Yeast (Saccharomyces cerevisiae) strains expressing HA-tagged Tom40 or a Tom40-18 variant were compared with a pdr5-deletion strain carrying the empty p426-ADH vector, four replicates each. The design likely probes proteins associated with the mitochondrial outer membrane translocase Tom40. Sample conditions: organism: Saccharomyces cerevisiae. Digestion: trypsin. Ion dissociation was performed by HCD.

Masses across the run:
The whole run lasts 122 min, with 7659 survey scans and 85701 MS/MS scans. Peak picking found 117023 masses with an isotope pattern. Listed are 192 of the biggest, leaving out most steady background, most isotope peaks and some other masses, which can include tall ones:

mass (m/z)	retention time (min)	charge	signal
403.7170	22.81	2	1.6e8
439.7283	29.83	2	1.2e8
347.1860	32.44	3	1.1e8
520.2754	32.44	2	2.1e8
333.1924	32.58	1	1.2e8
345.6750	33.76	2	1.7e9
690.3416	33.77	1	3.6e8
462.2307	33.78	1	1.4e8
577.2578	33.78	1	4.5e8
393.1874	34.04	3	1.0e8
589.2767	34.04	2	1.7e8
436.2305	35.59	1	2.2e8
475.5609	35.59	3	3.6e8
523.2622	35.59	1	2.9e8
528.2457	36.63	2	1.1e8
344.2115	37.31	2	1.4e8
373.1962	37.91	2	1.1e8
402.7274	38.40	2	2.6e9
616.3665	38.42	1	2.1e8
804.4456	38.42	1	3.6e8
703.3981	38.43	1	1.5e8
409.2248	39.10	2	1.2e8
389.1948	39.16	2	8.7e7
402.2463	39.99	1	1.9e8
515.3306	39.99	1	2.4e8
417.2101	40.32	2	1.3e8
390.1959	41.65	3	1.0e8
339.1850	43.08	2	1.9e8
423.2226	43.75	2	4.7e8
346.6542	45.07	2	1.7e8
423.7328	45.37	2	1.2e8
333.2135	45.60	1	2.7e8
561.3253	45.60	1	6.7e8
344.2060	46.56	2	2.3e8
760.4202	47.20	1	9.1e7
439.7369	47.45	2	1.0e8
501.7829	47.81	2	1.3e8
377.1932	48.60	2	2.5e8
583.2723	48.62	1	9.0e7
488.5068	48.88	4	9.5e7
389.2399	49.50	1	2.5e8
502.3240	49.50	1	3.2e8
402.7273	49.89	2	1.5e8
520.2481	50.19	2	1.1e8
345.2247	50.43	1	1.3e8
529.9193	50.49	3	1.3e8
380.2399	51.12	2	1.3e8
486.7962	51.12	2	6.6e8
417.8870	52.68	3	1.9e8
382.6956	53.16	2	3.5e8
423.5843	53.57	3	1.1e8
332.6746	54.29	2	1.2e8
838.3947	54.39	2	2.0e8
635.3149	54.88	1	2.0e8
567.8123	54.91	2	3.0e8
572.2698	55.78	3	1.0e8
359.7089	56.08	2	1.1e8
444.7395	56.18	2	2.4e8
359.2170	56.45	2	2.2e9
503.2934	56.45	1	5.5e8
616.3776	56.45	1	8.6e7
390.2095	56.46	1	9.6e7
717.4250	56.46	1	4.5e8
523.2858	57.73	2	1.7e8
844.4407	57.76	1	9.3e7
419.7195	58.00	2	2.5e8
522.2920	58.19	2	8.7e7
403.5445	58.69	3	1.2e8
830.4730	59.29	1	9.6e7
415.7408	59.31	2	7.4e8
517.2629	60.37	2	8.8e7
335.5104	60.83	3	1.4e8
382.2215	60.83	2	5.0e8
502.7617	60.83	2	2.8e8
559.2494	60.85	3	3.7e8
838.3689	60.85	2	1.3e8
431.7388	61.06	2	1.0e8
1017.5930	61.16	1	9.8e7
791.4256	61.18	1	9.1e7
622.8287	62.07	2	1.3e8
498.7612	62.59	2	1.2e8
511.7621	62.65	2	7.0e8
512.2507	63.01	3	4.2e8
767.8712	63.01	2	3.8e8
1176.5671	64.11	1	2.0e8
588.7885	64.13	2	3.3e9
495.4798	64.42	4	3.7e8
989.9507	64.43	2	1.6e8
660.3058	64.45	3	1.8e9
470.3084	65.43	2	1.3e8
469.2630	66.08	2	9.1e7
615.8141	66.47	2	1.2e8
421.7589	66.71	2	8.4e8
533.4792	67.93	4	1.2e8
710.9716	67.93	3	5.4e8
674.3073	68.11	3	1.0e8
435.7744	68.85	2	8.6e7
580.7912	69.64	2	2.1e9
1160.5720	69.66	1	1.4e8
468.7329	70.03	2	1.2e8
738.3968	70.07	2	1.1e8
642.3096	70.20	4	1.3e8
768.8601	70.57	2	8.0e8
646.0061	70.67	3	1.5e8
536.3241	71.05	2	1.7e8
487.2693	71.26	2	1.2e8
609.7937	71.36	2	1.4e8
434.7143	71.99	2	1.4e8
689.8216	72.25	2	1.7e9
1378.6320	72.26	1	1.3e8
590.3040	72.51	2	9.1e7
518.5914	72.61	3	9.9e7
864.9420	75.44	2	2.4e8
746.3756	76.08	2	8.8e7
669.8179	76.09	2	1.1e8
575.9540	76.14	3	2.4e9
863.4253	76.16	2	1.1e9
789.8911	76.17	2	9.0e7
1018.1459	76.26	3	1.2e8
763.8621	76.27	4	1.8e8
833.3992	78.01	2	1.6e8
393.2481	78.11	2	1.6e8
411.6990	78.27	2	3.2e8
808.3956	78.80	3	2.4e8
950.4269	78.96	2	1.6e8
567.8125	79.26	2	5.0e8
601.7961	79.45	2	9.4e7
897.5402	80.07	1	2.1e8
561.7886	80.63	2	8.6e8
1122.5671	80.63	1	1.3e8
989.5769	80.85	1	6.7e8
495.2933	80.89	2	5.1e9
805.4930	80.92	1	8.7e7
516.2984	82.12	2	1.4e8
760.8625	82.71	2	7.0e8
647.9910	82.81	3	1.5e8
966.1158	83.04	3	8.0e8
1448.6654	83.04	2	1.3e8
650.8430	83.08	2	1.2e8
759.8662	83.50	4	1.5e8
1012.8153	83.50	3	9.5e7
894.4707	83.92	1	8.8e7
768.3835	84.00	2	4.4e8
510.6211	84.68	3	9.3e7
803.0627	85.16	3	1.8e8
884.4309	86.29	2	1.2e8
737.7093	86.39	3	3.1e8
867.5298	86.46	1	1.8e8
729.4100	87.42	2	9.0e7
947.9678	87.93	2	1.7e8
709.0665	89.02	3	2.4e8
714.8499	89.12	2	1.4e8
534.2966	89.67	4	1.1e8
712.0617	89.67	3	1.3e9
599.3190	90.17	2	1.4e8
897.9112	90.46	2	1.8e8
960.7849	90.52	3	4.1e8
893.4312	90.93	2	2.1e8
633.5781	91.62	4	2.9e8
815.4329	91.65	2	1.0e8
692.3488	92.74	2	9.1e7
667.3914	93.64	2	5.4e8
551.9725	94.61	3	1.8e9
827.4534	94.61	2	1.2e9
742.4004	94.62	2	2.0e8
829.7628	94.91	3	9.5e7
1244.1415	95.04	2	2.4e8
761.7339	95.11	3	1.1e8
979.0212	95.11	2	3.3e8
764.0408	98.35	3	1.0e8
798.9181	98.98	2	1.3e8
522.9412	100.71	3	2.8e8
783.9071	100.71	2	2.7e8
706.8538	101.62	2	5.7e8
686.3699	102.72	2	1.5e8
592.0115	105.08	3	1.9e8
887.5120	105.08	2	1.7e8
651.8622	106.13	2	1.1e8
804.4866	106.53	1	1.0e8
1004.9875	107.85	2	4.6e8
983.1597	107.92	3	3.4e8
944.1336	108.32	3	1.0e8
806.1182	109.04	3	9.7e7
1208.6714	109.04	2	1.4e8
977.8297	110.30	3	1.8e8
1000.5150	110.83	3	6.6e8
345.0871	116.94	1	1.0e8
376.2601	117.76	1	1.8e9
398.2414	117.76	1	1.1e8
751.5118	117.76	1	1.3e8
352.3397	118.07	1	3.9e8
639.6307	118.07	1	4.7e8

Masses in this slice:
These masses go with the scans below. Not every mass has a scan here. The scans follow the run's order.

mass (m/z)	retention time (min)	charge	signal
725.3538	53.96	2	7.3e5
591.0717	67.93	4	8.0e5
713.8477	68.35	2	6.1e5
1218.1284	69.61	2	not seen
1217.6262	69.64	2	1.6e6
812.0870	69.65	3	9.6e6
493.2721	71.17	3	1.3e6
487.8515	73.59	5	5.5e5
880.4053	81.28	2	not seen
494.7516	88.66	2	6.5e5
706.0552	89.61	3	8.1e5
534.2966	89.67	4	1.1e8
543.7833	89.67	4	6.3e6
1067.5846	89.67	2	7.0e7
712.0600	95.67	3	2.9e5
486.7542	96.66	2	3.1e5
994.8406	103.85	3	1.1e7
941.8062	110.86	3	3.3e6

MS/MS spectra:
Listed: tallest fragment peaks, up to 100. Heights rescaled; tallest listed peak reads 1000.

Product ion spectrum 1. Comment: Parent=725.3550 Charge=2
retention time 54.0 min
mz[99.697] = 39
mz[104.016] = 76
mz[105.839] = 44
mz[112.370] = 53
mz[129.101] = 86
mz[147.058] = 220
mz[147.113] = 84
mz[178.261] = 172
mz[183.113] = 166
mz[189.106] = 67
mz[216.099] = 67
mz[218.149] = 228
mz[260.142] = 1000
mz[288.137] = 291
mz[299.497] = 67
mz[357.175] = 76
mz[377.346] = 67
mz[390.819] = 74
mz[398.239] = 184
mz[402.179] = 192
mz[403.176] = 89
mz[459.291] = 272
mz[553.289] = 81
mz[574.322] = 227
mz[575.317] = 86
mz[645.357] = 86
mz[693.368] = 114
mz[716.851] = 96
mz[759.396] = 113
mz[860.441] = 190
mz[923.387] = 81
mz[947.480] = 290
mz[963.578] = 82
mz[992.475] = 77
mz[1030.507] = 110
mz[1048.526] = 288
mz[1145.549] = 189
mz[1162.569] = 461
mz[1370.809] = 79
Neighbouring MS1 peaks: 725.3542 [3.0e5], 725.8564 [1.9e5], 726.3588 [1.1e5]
Call: C[+71.0371]LNTSTNAN[+0.9840]GAIAK
P(correct): 0.90
Not ruled out: none
Fragment ions: y1 (147.113), y2 (218.149), y5 (459.291), y6 (574.322), y7 (645.357), y8 (759.396), y9 (860.441), y10 (947.480), y11 (1048.526), y12 (1162.569), b2 (288.137), b3 (402.179), y1-H2O (129.101), y11-H2O (1030.507), y12-NH3 (1145.549), a1 (147.058), a2 (260.142), int(NT) (216.099), int(N[+0.9840]GAI) (357.175)

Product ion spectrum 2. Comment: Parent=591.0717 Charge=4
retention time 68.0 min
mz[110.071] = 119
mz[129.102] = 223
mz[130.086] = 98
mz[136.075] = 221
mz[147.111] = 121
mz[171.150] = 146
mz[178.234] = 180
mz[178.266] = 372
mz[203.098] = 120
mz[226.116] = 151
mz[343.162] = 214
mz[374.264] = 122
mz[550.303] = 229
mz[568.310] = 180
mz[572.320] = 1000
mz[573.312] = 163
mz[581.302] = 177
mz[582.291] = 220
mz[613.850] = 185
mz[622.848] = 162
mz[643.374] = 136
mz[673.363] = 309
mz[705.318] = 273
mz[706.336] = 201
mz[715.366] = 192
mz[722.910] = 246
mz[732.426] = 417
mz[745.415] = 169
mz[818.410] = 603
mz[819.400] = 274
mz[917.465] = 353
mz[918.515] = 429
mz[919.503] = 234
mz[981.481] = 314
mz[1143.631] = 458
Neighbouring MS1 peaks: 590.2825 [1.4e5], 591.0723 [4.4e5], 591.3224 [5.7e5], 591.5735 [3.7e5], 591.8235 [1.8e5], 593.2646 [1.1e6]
Call: YSKPDGGIVVTTPQSVATADVKK
P(correct): 0.90
Not ruled out: none
Fragment ions: y1 (147.111), y7 (732.426), y9 (918.515), y11 (1143.631), y11²⁺ (572.320), y12²⁺ (622.848), y13²⁺ (673.363), y14²⁺ (722.910), b7 (705.318), b8 (818.410), b9 (917.465), y1-H2O (129.102), y1-NH3 (130.086), y6-H2O (643.374), y12-H2O²⁺ (613.850), b11-H2O²⁺ (550.303), int(PQ) (226.116), int(DGGI) (343.162), immonium Y (136.075)

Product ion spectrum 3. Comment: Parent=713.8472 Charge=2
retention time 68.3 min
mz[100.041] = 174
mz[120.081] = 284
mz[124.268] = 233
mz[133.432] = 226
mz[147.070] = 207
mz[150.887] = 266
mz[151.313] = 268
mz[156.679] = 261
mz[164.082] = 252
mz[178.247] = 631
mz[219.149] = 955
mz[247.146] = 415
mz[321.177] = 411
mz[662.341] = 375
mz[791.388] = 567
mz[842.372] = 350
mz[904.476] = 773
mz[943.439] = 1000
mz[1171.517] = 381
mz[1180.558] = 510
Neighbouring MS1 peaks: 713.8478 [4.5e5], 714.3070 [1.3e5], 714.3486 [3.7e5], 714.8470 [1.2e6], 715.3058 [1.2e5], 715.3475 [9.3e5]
Call: FVEM[Oxidation]IENQVSSK
P(correct): 0.90
Not ruled out: none
Fragment ions: y3 (321.177), y6 (662.341), y7 (791.388), y8 (904.476), y10 (1180.558), b2 (247.146), a2 (219.149), immonium F (120.081)

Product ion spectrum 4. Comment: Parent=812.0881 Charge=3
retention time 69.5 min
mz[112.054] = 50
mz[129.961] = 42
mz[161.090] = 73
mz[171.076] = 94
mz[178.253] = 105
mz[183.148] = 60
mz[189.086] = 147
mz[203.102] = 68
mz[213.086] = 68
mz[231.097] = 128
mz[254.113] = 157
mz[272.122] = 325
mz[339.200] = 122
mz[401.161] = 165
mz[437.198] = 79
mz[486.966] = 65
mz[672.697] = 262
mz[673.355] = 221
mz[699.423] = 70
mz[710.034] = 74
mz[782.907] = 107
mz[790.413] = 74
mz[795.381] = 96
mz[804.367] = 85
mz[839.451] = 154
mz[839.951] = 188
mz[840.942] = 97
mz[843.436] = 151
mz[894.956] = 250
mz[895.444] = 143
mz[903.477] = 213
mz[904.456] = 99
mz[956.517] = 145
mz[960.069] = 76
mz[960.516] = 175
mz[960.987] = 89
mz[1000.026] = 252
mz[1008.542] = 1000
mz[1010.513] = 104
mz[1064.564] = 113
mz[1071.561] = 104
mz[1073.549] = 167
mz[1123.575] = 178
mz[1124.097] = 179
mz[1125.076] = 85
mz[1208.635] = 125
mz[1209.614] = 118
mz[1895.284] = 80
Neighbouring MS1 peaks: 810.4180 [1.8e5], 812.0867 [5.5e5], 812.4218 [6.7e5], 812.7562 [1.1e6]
Call: STTEPIQLNNKHDLHLRPGTY
P(correct): 0.99
Not ruled out: none
Fragment ions: y4 (437.198), y7 (843.436), y8 (956.517), y9 (1071.561), y10 (1208.635), y13²⁺ (782.907), y14²⁺ (839.451), y15²⁺ (903.477), y17²⁺ (1008.542), y19²⁺ (1123.575), b2 (189.086), y15-NH3²⁺ (894.956), y17-NH3²⁺ (1000.026), y18-NH3²⁺ (1064.564), b2-H2O (171.076), b3-H2O (272.122), b4-H2O (401.161), b11-NH3 (1209.614), b12-H2O²⁺ (673.355), a2 (161.090), int(TT) (203.102), int(TE-H2O) (213.086), int(TE) (231.097), int(PIQ) (339.200), y14²⁺+i (839.951)

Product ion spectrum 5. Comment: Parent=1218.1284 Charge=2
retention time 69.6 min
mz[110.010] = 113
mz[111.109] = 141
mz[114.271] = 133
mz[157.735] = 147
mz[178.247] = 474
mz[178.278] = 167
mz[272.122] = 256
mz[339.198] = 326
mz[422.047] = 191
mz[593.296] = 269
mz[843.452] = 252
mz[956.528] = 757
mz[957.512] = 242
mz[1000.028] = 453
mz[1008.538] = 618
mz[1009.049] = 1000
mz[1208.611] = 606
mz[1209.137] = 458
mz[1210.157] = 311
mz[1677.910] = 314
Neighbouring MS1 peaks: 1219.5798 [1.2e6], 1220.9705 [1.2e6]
Call: STTEPIQLNNKHDLHLRPGTY picked at isotope +1
P(correct): 0.90
Not ruled out: none
Fragment ions: y5 (593.296), y7 (843.452), y8 (956.528), y10 (1208.611), y14 (1677.910), y17²⁺ (1008.538), y17-NH3²⁺ (1000.028), b3-H2O (272.122), precursor-NH3²⁺ (1209.137)

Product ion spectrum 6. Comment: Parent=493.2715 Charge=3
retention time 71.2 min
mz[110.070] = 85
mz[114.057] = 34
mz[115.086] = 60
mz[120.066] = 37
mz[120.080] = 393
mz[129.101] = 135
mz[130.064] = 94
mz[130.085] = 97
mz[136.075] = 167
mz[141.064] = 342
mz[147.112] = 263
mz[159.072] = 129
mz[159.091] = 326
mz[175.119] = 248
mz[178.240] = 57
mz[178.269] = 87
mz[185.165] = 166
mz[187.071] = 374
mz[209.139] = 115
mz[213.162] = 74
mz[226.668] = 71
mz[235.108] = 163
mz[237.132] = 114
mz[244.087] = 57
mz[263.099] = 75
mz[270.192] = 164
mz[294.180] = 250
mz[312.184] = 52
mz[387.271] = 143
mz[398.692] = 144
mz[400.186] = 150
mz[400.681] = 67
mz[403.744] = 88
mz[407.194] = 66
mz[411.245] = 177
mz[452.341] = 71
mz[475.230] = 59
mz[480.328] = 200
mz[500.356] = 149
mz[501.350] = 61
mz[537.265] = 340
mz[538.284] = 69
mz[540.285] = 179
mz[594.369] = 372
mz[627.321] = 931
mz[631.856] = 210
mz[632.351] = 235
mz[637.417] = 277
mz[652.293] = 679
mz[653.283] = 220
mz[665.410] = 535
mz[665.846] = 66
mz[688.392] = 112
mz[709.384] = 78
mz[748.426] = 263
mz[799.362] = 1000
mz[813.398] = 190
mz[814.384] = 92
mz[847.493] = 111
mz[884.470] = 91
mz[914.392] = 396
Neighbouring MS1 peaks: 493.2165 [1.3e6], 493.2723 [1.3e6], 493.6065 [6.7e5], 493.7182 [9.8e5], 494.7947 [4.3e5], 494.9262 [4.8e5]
Call: RIPINAWSEVHR
P(correct): 0.99
Not ruled out: none
Fragment ions: y1 (175.119), y3 (411.245), y4 (540.285), y5 (627.321), y6 (813.398), b2 (270.192), b4 (480.328), b5 (594.369), b6 (665.410), y6-NH3²⁺ (398.692), a6 (637.417), immonium H (110.070), immonium W (159.091)

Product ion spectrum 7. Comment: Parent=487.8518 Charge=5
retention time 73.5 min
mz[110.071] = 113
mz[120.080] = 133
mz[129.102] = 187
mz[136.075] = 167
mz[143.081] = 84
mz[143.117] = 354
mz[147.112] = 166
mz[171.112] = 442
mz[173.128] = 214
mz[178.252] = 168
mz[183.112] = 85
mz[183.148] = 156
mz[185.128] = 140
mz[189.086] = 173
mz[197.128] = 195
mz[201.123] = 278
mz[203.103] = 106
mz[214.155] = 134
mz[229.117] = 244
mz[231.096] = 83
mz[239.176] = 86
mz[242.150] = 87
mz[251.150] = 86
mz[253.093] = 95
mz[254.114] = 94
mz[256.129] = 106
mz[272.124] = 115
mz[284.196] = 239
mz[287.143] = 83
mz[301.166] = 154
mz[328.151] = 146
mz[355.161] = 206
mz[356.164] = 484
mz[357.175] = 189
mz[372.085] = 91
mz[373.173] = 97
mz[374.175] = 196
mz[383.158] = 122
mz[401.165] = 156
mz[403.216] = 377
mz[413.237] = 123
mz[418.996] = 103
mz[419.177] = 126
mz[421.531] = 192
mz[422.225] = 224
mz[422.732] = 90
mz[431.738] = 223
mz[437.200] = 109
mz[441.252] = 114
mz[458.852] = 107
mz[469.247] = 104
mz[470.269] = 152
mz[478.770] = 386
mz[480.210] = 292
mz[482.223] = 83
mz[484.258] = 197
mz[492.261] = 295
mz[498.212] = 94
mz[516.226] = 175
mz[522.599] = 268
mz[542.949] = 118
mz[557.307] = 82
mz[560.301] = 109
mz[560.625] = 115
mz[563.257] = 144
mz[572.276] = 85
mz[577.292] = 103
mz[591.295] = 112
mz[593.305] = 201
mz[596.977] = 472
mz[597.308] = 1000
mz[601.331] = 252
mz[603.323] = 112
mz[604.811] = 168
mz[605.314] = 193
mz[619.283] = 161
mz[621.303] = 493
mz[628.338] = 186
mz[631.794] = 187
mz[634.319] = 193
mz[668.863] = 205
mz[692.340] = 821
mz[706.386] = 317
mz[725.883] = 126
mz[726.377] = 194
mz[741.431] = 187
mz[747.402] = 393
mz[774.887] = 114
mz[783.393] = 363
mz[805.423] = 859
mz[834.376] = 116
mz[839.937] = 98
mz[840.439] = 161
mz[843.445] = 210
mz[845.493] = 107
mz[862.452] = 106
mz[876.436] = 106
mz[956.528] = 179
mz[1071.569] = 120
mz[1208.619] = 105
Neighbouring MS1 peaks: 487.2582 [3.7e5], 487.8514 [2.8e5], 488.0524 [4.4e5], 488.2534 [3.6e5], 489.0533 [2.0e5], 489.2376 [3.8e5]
Against scan 4, the neutral mass is about 0.98 Da heavier. The peaks in common include scan 4's b2, y4, y7, y8, y9 and y10. Shifted by that mass, divided by the ion's charge: scan 4's y13²⁺ to 783.393, y14²⁺ to 839.937.
Call: STTEPIQLN[Deamidated]NKHDLHLRPGTY
P(correct): 0.55
Not ruled out: STTEPIQLNN[Deamidated]KHDLHLRPGTY (prob. 0.45)
Fragment ions (best match): y4 (437.200), y5 (593.305), y6 (706.386), y7 (843.445), y7²⁺ (422.225), y8 (956.528), y8²⁺ (478.770), y9 (1071.569), y10 (1208.619), y10²⁺ (604.811), y11²⁺ (668.863), y12²⁺ (725.883), y12³⁺ (484.258), y13²⁺ (783.393), y13³⁺ (522.599), y14²⁺ (839.937), y14³⁺ (560.301), b2 (189.086), b4 (419.177), b5 (516.226), b15³⁺ (577.292), y13-NH3²⁺ (774.887), b3-H2O (272.124), b4-H2O (401.165), b5-H2O (498.212), b11-H2O²⁺ (605.314), int(PGT) (256.129), int(TEP) (328.151), int(QLN[Deamidated]) (357.175), immonium H (110.071), immonium Y (136.075), y14²⁺+i (840.439)

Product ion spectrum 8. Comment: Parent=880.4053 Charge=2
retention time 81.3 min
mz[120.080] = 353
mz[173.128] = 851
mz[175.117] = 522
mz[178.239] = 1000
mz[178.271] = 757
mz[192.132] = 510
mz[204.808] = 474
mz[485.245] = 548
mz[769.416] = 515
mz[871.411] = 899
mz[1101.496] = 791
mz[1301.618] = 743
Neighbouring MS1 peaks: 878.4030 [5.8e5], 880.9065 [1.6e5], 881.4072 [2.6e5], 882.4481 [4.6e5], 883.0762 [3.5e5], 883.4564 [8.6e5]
Call: TVEESLDKEEDYFR
P(correct): 0.90
Not ruled out: none
Fragment ions: y1 (175.117), y3 (485.245), y8 (1101.496), y10 (1301.618), a2 (173.128), precursor-H2O²⁺ (871.411), immonium F (120.080)

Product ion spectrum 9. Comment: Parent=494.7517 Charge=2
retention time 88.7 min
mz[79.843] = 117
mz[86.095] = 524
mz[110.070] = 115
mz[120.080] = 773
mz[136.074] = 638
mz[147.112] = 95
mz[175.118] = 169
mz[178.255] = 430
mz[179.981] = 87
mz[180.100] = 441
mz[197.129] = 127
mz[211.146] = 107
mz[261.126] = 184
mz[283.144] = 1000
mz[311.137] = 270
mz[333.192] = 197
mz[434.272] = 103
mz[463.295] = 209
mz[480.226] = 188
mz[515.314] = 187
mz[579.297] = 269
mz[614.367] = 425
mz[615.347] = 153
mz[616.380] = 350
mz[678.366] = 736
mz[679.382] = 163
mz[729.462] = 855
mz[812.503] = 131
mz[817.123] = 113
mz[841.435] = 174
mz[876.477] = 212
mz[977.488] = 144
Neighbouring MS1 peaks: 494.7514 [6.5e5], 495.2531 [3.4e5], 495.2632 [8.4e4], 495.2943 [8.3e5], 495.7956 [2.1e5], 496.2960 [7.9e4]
Call: FYVVM[Oxidation]WK
P(correct): 0.99
Not ruled out: none
Fragment ions: y1 (147.112), y2 (333.192), y3 (480.226), y4 (579.297), y5 (678.366), y6 (841.435), b2 (311.137), y5-CH4SO (614.367), a2 (283.144), immonium F (120.080), immonium Y (136.074)

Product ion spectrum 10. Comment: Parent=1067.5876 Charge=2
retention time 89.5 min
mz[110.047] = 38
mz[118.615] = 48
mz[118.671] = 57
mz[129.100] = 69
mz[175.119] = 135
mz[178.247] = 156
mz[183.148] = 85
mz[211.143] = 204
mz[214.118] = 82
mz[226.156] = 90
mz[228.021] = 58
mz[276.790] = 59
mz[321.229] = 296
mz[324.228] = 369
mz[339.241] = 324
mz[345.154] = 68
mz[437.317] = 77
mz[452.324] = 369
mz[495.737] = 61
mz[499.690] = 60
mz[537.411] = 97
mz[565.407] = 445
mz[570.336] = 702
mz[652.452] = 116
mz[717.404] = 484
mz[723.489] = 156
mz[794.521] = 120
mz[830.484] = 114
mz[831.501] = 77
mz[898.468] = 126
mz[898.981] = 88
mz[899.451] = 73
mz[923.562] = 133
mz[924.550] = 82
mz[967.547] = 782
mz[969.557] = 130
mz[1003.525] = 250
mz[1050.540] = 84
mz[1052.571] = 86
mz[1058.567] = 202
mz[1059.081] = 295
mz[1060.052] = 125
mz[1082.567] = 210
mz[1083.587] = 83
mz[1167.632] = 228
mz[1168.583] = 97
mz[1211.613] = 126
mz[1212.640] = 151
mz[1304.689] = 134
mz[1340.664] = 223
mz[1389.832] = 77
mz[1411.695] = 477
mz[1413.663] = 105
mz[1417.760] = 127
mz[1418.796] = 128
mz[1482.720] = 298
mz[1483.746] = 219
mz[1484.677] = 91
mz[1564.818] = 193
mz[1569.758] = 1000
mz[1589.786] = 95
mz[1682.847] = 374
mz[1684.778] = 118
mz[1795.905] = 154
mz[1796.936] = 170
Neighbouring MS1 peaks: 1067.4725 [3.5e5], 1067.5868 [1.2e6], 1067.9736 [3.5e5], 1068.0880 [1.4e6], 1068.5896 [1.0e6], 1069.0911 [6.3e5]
Call: KPILISAAEEDHIFPANLR
P(correct): 0.99
Not ruled out: none
Fragment ions: y1 (175.119), y5 (570.336), y6 (717.404), y7 (830.484), y8 (967.547), y9 (1082.567), y10 (1211.613), y11 (1340.664), y12 (1411.695), y13 (1482.720), y14 (1569.758), y15 (1682.847), y16 (1795.905), y16²⁺ (898.468), y18²⁺ (1003.525), b2 (226.156), b3 (339.241), b4 (452.324), b5 (565.407), b6 (652.452), b7 (723.489), b8 (794.521), b9 (923.562), b11 (1167.632), b12 (1304.689), b13 (1417.760), b14 (1564.818), b3-H2O (321.229), a5 (537.411), precursor-H2O²⁺ (1058.567), precursor-NH3²⁺ (1059.081), int(PI-CO) (183.148), int(PI) (211.143), int(PIL) (324.228)

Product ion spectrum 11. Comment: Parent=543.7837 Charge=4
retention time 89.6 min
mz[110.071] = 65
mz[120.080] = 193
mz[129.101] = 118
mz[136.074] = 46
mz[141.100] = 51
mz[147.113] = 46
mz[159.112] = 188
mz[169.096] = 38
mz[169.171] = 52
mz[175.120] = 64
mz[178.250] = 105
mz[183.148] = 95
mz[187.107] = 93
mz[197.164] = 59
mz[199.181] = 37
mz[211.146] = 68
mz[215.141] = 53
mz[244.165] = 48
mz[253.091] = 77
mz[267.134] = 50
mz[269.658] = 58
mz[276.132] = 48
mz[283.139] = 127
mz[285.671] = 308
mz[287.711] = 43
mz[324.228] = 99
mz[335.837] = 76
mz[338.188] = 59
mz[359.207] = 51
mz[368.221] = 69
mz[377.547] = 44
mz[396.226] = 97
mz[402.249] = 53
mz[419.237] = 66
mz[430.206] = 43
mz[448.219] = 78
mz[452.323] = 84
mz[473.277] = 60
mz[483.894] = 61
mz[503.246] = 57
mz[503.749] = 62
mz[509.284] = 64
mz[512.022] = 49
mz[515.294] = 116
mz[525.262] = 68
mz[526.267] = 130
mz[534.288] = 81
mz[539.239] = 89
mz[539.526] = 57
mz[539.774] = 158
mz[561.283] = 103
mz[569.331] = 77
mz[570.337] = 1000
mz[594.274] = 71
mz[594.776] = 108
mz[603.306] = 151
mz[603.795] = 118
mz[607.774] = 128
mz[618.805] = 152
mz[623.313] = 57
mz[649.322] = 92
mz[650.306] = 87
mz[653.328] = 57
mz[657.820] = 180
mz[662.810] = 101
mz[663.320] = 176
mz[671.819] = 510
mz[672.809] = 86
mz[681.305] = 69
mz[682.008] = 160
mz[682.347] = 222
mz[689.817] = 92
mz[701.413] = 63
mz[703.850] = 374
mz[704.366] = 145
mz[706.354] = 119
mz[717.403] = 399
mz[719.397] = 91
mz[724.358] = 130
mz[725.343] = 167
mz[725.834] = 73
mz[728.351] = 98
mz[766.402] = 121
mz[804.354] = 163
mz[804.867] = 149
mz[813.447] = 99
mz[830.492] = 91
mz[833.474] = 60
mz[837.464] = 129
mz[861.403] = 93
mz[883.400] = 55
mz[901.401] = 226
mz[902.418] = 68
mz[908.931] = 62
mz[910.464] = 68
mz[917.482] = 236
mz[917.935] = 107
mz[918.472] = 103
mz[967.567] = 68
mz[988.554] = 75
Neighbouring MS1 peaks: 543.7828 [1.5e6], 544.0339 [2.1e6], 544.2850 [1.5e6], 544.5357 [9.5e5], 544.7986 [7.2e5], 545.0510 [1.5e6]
Call: unknown

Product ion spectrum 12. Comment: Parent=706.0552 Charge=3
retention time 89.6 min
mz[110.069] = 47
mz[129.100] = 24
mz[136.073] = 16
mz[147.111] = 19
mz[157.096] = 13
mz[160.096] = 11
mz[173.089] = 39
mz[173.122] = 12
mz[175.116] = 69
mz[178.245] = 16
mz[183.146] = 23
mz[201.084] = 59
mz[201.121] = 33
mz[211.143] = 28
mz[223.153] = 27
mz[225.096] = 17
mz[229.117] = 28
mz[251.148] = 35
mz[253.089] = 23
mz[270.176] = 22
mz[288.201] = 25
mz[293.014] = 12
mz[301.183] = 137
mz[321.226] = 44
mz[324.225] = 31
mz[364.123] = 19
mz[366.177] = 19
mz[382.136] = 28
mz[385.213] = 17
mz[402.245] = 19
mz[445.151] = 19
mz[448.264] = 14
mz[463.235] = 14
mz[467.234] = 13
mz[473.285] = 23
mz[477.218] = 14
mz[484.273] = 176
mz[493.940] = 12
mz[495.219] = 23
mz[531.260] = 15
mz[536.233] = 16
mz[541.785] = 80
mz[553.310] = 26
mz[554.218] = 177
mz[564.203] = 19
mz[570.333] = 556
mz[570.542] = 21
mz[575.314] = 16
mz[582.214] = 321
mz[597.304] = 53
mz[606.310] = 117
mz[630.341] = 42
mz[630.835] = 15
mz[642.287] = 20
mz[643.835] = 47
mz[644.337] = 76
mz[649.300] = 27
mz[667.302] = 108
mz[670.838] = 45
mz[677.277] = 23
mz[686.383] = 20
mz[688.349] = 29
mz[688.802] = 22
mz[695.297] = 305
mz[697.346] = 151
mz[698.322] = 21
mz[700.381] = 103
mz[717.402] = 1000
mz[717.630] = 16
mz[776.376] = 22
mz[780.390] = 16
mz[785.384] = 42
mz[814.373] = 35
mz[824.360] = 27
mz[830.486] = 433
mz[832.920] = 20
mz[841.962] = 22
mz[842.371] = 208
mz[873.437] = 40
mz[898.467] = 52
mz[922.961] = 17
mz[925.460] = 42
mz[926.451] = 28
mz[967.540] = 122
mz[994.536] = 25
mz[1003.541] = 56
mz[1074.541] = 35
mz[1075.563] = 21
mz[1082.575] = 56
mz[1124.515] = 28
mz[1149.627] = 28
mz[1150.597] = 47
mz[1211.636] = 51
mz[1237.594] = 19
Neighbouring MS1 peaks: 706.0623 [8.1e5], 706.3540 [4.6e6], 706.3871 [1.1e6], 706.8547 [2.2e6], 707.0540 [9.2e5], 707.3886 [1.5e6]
Call: no reliable match

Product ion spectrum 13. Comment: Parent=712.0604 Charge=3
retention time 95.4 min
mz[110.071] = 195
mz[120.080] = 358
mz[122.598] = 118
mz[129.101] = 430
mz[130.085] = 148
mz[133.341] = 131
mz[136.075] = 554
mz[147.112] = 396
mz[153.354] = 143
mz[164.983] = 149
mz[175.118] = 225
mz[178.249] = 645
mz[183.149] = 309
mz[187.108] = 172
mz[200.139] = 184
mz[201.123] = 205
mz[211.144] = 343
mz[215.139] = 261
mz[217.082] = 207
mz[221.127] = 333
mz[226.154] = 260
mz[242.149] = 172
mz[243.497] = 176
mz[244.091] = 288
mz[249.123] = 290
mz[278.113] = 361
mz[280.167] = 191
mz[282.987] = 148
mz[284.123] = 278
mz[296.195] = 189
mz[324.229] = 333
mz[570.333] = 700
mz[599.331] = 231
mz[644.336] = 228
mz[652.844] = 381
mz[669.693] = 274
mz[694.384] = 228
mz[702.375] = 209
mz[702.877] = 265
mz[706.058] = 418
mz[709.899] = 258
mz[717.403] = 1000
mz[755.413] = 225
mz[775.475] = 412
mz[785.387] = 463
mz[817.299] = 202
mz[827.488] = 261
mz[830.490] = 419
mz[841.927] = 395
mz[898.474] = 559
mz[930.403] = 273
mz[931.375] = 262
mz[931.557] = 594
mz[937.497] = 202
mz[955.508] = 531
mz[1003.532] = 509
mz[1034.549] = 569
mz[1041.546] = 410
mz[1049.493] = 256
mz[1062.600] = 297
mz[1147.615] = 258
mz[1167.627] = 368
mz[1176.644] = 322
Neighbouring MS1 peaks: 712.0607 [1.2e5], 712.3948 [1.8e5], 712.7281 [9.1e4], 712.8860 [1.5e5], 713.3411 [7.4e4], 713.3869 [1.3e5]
Same neutral mass as scan 10, at another charge, but 6 min later. Recurring here: that scan's b2, b11, y1, y5, y6, y7, y16²⁺ and y18²⁺.
Call: KPILISAAEEDHIFPANLR
P(correct): 0.99
Not ruled out: none
Fragment ions: y1 (175.118), y5 (570.333), y6 (717.403), y7 (830.490), y14²⁺ (785.387), y15²⁺ (841.927), y16²⁺ (898.474), y18²⁺ (1003.532), b2 (226.154), b11 (1167.627), b12²⁺ (652.844), b12-NH3²⁺ (644.336), precursor-H2O³⁺ (706.058), int(PIL) (324.229), immonium H (110.071), immonium F (120.080)

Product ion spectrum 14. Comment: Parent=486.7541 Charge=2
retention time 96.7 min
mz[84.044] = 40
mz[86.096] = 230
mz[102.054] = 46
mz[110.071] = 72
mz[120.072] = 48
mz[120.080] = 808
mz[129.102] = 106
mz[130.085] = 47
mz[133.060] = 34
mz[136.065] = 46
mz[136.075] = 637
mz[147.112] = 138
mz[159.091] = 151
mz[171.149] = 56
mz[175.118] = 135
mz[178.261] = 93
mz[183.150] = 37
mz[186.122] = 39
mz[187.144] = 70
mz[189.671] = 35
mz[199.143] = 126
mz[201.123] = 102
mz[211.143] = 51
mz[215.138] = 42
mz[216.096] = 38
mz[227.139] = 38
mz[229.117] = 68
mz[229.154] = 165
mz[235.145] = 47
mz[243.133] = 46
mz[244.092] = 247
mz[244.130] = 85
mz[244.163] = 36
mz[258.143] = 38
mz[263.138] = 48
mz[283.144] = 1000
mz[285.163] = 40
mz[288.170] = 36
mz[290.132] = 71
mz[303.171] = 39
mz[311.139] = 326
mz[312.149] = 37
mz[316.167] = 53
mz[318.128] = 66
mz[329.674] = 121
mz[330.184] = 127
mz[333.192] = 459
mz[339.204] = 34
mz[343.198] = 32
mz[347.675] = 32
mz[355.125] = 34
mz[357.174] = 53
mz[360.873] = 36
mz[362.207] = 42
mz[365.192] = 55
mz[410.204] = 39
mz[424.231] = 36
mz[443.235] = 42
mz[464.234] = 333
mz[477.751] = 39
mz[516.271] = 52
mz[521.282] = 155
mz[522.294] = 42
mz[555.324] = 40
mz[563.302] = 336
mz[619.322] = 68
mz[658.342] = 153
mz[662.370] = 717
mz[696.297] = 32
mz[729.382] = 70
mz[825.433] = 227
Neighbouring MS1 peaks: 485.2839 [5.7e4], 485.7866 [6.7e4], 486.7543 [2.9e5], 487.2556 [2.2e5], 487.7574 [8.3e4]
Relative to scan 9, the neutral mass is about 16.00 Da lighter. Recurring here: that scan's b2, y1 and y2. Shifted by that mass: scan 9's y3 to 464.234, y4 to 563.302, y5 to 662.370, y6 to 825.433.
Call: FYVVMWK
P(correct): 0.99
Not ruled out: none
Fragment ions: y1 (147.112), y2 (333.192), y3 (464.234), y4 (563.302), y5 (662.370), y6 (825.433), b2 (311.139), b3 (410.204), y1-H2O (129.102), y1-NH3 (130.085), y2-NH3 (316.167), a2 (283.144), precursor-H2O²⁺ (477.751), int(VV-CO) (171.149), int(VV) (199.143), int(YV-CO) (235.145), int(YV) (263.138), int(MW-CO) (290.132), int(MW) (318.128), int(VVM) (330.184), int(YVV) (362.207), immonium F (120.080), immonium Y (136.075), immonium W (159.091)

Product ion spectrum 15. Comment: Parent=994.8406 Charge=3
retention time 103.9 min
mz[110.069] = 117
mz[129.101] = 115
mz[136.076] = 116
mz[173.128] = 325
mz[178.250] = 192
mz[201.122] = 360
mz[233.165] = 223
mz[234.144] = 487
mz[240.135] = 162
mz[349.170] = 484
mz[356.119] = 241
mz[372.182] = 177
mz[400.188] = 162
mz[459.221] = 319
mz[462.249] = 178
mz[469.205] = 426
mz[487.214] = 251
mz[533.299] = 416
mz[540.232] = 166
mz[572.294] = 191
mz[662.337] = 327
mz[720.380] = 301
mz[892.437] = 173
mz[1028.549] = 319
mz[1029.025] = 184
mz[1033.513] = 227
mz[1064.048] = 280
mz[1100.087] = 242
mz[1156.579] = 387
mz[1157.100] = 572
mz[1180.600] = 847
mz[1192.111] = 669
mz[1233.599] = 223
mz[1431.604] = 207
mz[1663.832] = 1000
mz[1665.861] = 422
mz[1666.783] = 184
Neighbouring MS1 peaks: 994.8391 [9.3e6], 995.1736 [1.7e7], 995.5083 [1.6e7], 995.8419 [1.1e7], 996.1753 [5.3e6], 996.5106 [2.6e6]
Call: ISGDGGLANAAAIAHPSFVSIEEIEAIDSK
P(correct): 0.90
Not ruled out: none
Fragment ions: y2 (234.144), y3 (349.170), y4 (462.249), y5 (533.299), y6 (662.337), y9 (1033.513), y11 (1233.599), y15 (1663.832), y19²⁺ (1028.549), y20²⁺ (1064.048), y22²⁺ (1156.579), y23²⁺ (1192.111), b2 (201.122), b6 (487.214), y1-H2O (129.101), y16-NH3²⁺ (892.437), b3-H2O (240.135), b6-H2O (469.205), a2 (173.128), a6 (459.221), immonium H (110.069)

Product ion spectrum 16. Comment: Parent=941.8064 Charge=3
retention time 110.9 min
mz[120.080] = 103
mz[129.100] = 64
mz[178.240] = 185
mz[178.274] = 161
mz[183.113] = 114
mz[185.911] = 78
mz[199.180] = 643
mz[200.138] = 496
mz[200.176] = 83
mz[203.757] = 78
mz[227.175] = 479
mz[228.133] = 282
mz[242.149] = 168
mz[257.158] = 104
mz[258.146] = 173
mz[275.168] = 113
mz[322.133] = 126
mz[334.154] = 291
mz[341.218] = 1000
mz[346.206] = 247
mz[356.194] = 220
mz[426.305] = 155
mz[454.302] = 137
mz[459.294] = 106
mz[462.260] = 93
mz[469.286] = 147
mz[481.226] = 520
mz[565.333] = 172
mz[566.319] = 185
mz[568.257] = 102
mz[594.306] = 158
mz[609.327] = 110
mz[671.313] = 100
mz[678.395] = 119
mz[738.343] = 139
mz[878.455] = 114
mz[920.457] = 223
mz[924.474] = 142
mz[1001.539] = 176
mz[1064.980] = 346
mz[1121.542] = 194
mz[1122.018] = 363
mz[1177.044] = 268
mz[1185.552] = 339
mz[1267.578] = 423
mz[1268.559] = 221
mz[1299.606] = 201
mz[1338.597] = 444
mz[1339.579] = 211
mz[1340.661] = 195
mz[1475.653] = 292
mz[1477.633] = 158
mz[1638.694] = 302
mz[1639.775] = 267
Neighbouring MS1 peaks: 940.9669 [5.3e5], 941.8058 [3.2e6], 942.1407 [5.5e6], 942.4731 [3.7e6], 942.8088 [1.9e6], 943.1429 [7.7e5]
Call: LLNIQIFETIYHASMEASC[+71.0371]ELAQK
P(correct): 0.90
Not ruled out: none
Fragment ions: y2 (275.168), y3 (346.206), y4 (459.294), y8 (920.457), y11 (1267.578), y12 (1338.597), y13 (1475.653), y13²⁺ (738.343), y14 (1638.694), y18²⁺ (1064.980), y19²⁺ (1121.542), y20²⁺ (1185.552), b2 (227.175), b3 (341.218), b4 (454.302), y1-H2O (129.100), y2-H2O (257.158), y2-NH3 (258.146), y20-NH3²⁺ (1177.044), b5-NH3 (565.333), a2 (199.180), a4 (426.305), int(LN-CO) (200.138), int(LN) (228.133), int(IQ) (242.149), int(NIQ) (356.194), immonium F (120.080)

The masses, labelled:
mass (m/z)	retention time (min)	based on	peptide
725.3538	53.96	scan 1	C[+71.0371]LNTSTNAN[+0.9840]GAIAK
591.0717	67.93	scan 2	YSKPDGGIVVTTPQSVATADVKK
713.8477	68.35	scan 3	FVEM[Oxidation]IENQVSSK
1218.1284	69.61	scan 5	STTEPIQLNNKHDLHLRPGTY picked at isotope +1
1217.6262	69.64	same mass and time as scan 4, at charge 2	STTEPIQLNNKHDLHLRPGTY
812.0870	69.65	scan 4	STTEPIQLNNKHDLHLRPGTY
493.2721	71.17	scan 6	RIPINAWSEVHR
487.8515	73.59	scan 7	STTEPIQLN[Deamidated]NKHDLHLRPGTY (site uncertain)
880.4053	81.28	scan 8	TVEESLDKEEDYFR
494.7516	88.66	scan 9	FYVVM[Oxidation]WK
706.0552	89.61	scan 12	unknown
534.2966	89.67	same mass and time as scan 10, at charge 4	KPILISAAEEDHIFPANLR
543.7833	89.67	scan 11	unknown
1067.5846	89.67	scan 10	KPILISAAEEDHIFPANLR
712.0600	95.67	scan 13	KPILISAAEEDHIFPANLR
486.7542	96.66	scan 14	FYVVMWK
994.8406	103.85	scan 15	ISGDGGLANAAAIAHPSFVSIEEIEAIDSK
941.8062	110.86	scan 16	LLNIQIFETIYHASMEASC[+71.0371]ELAQK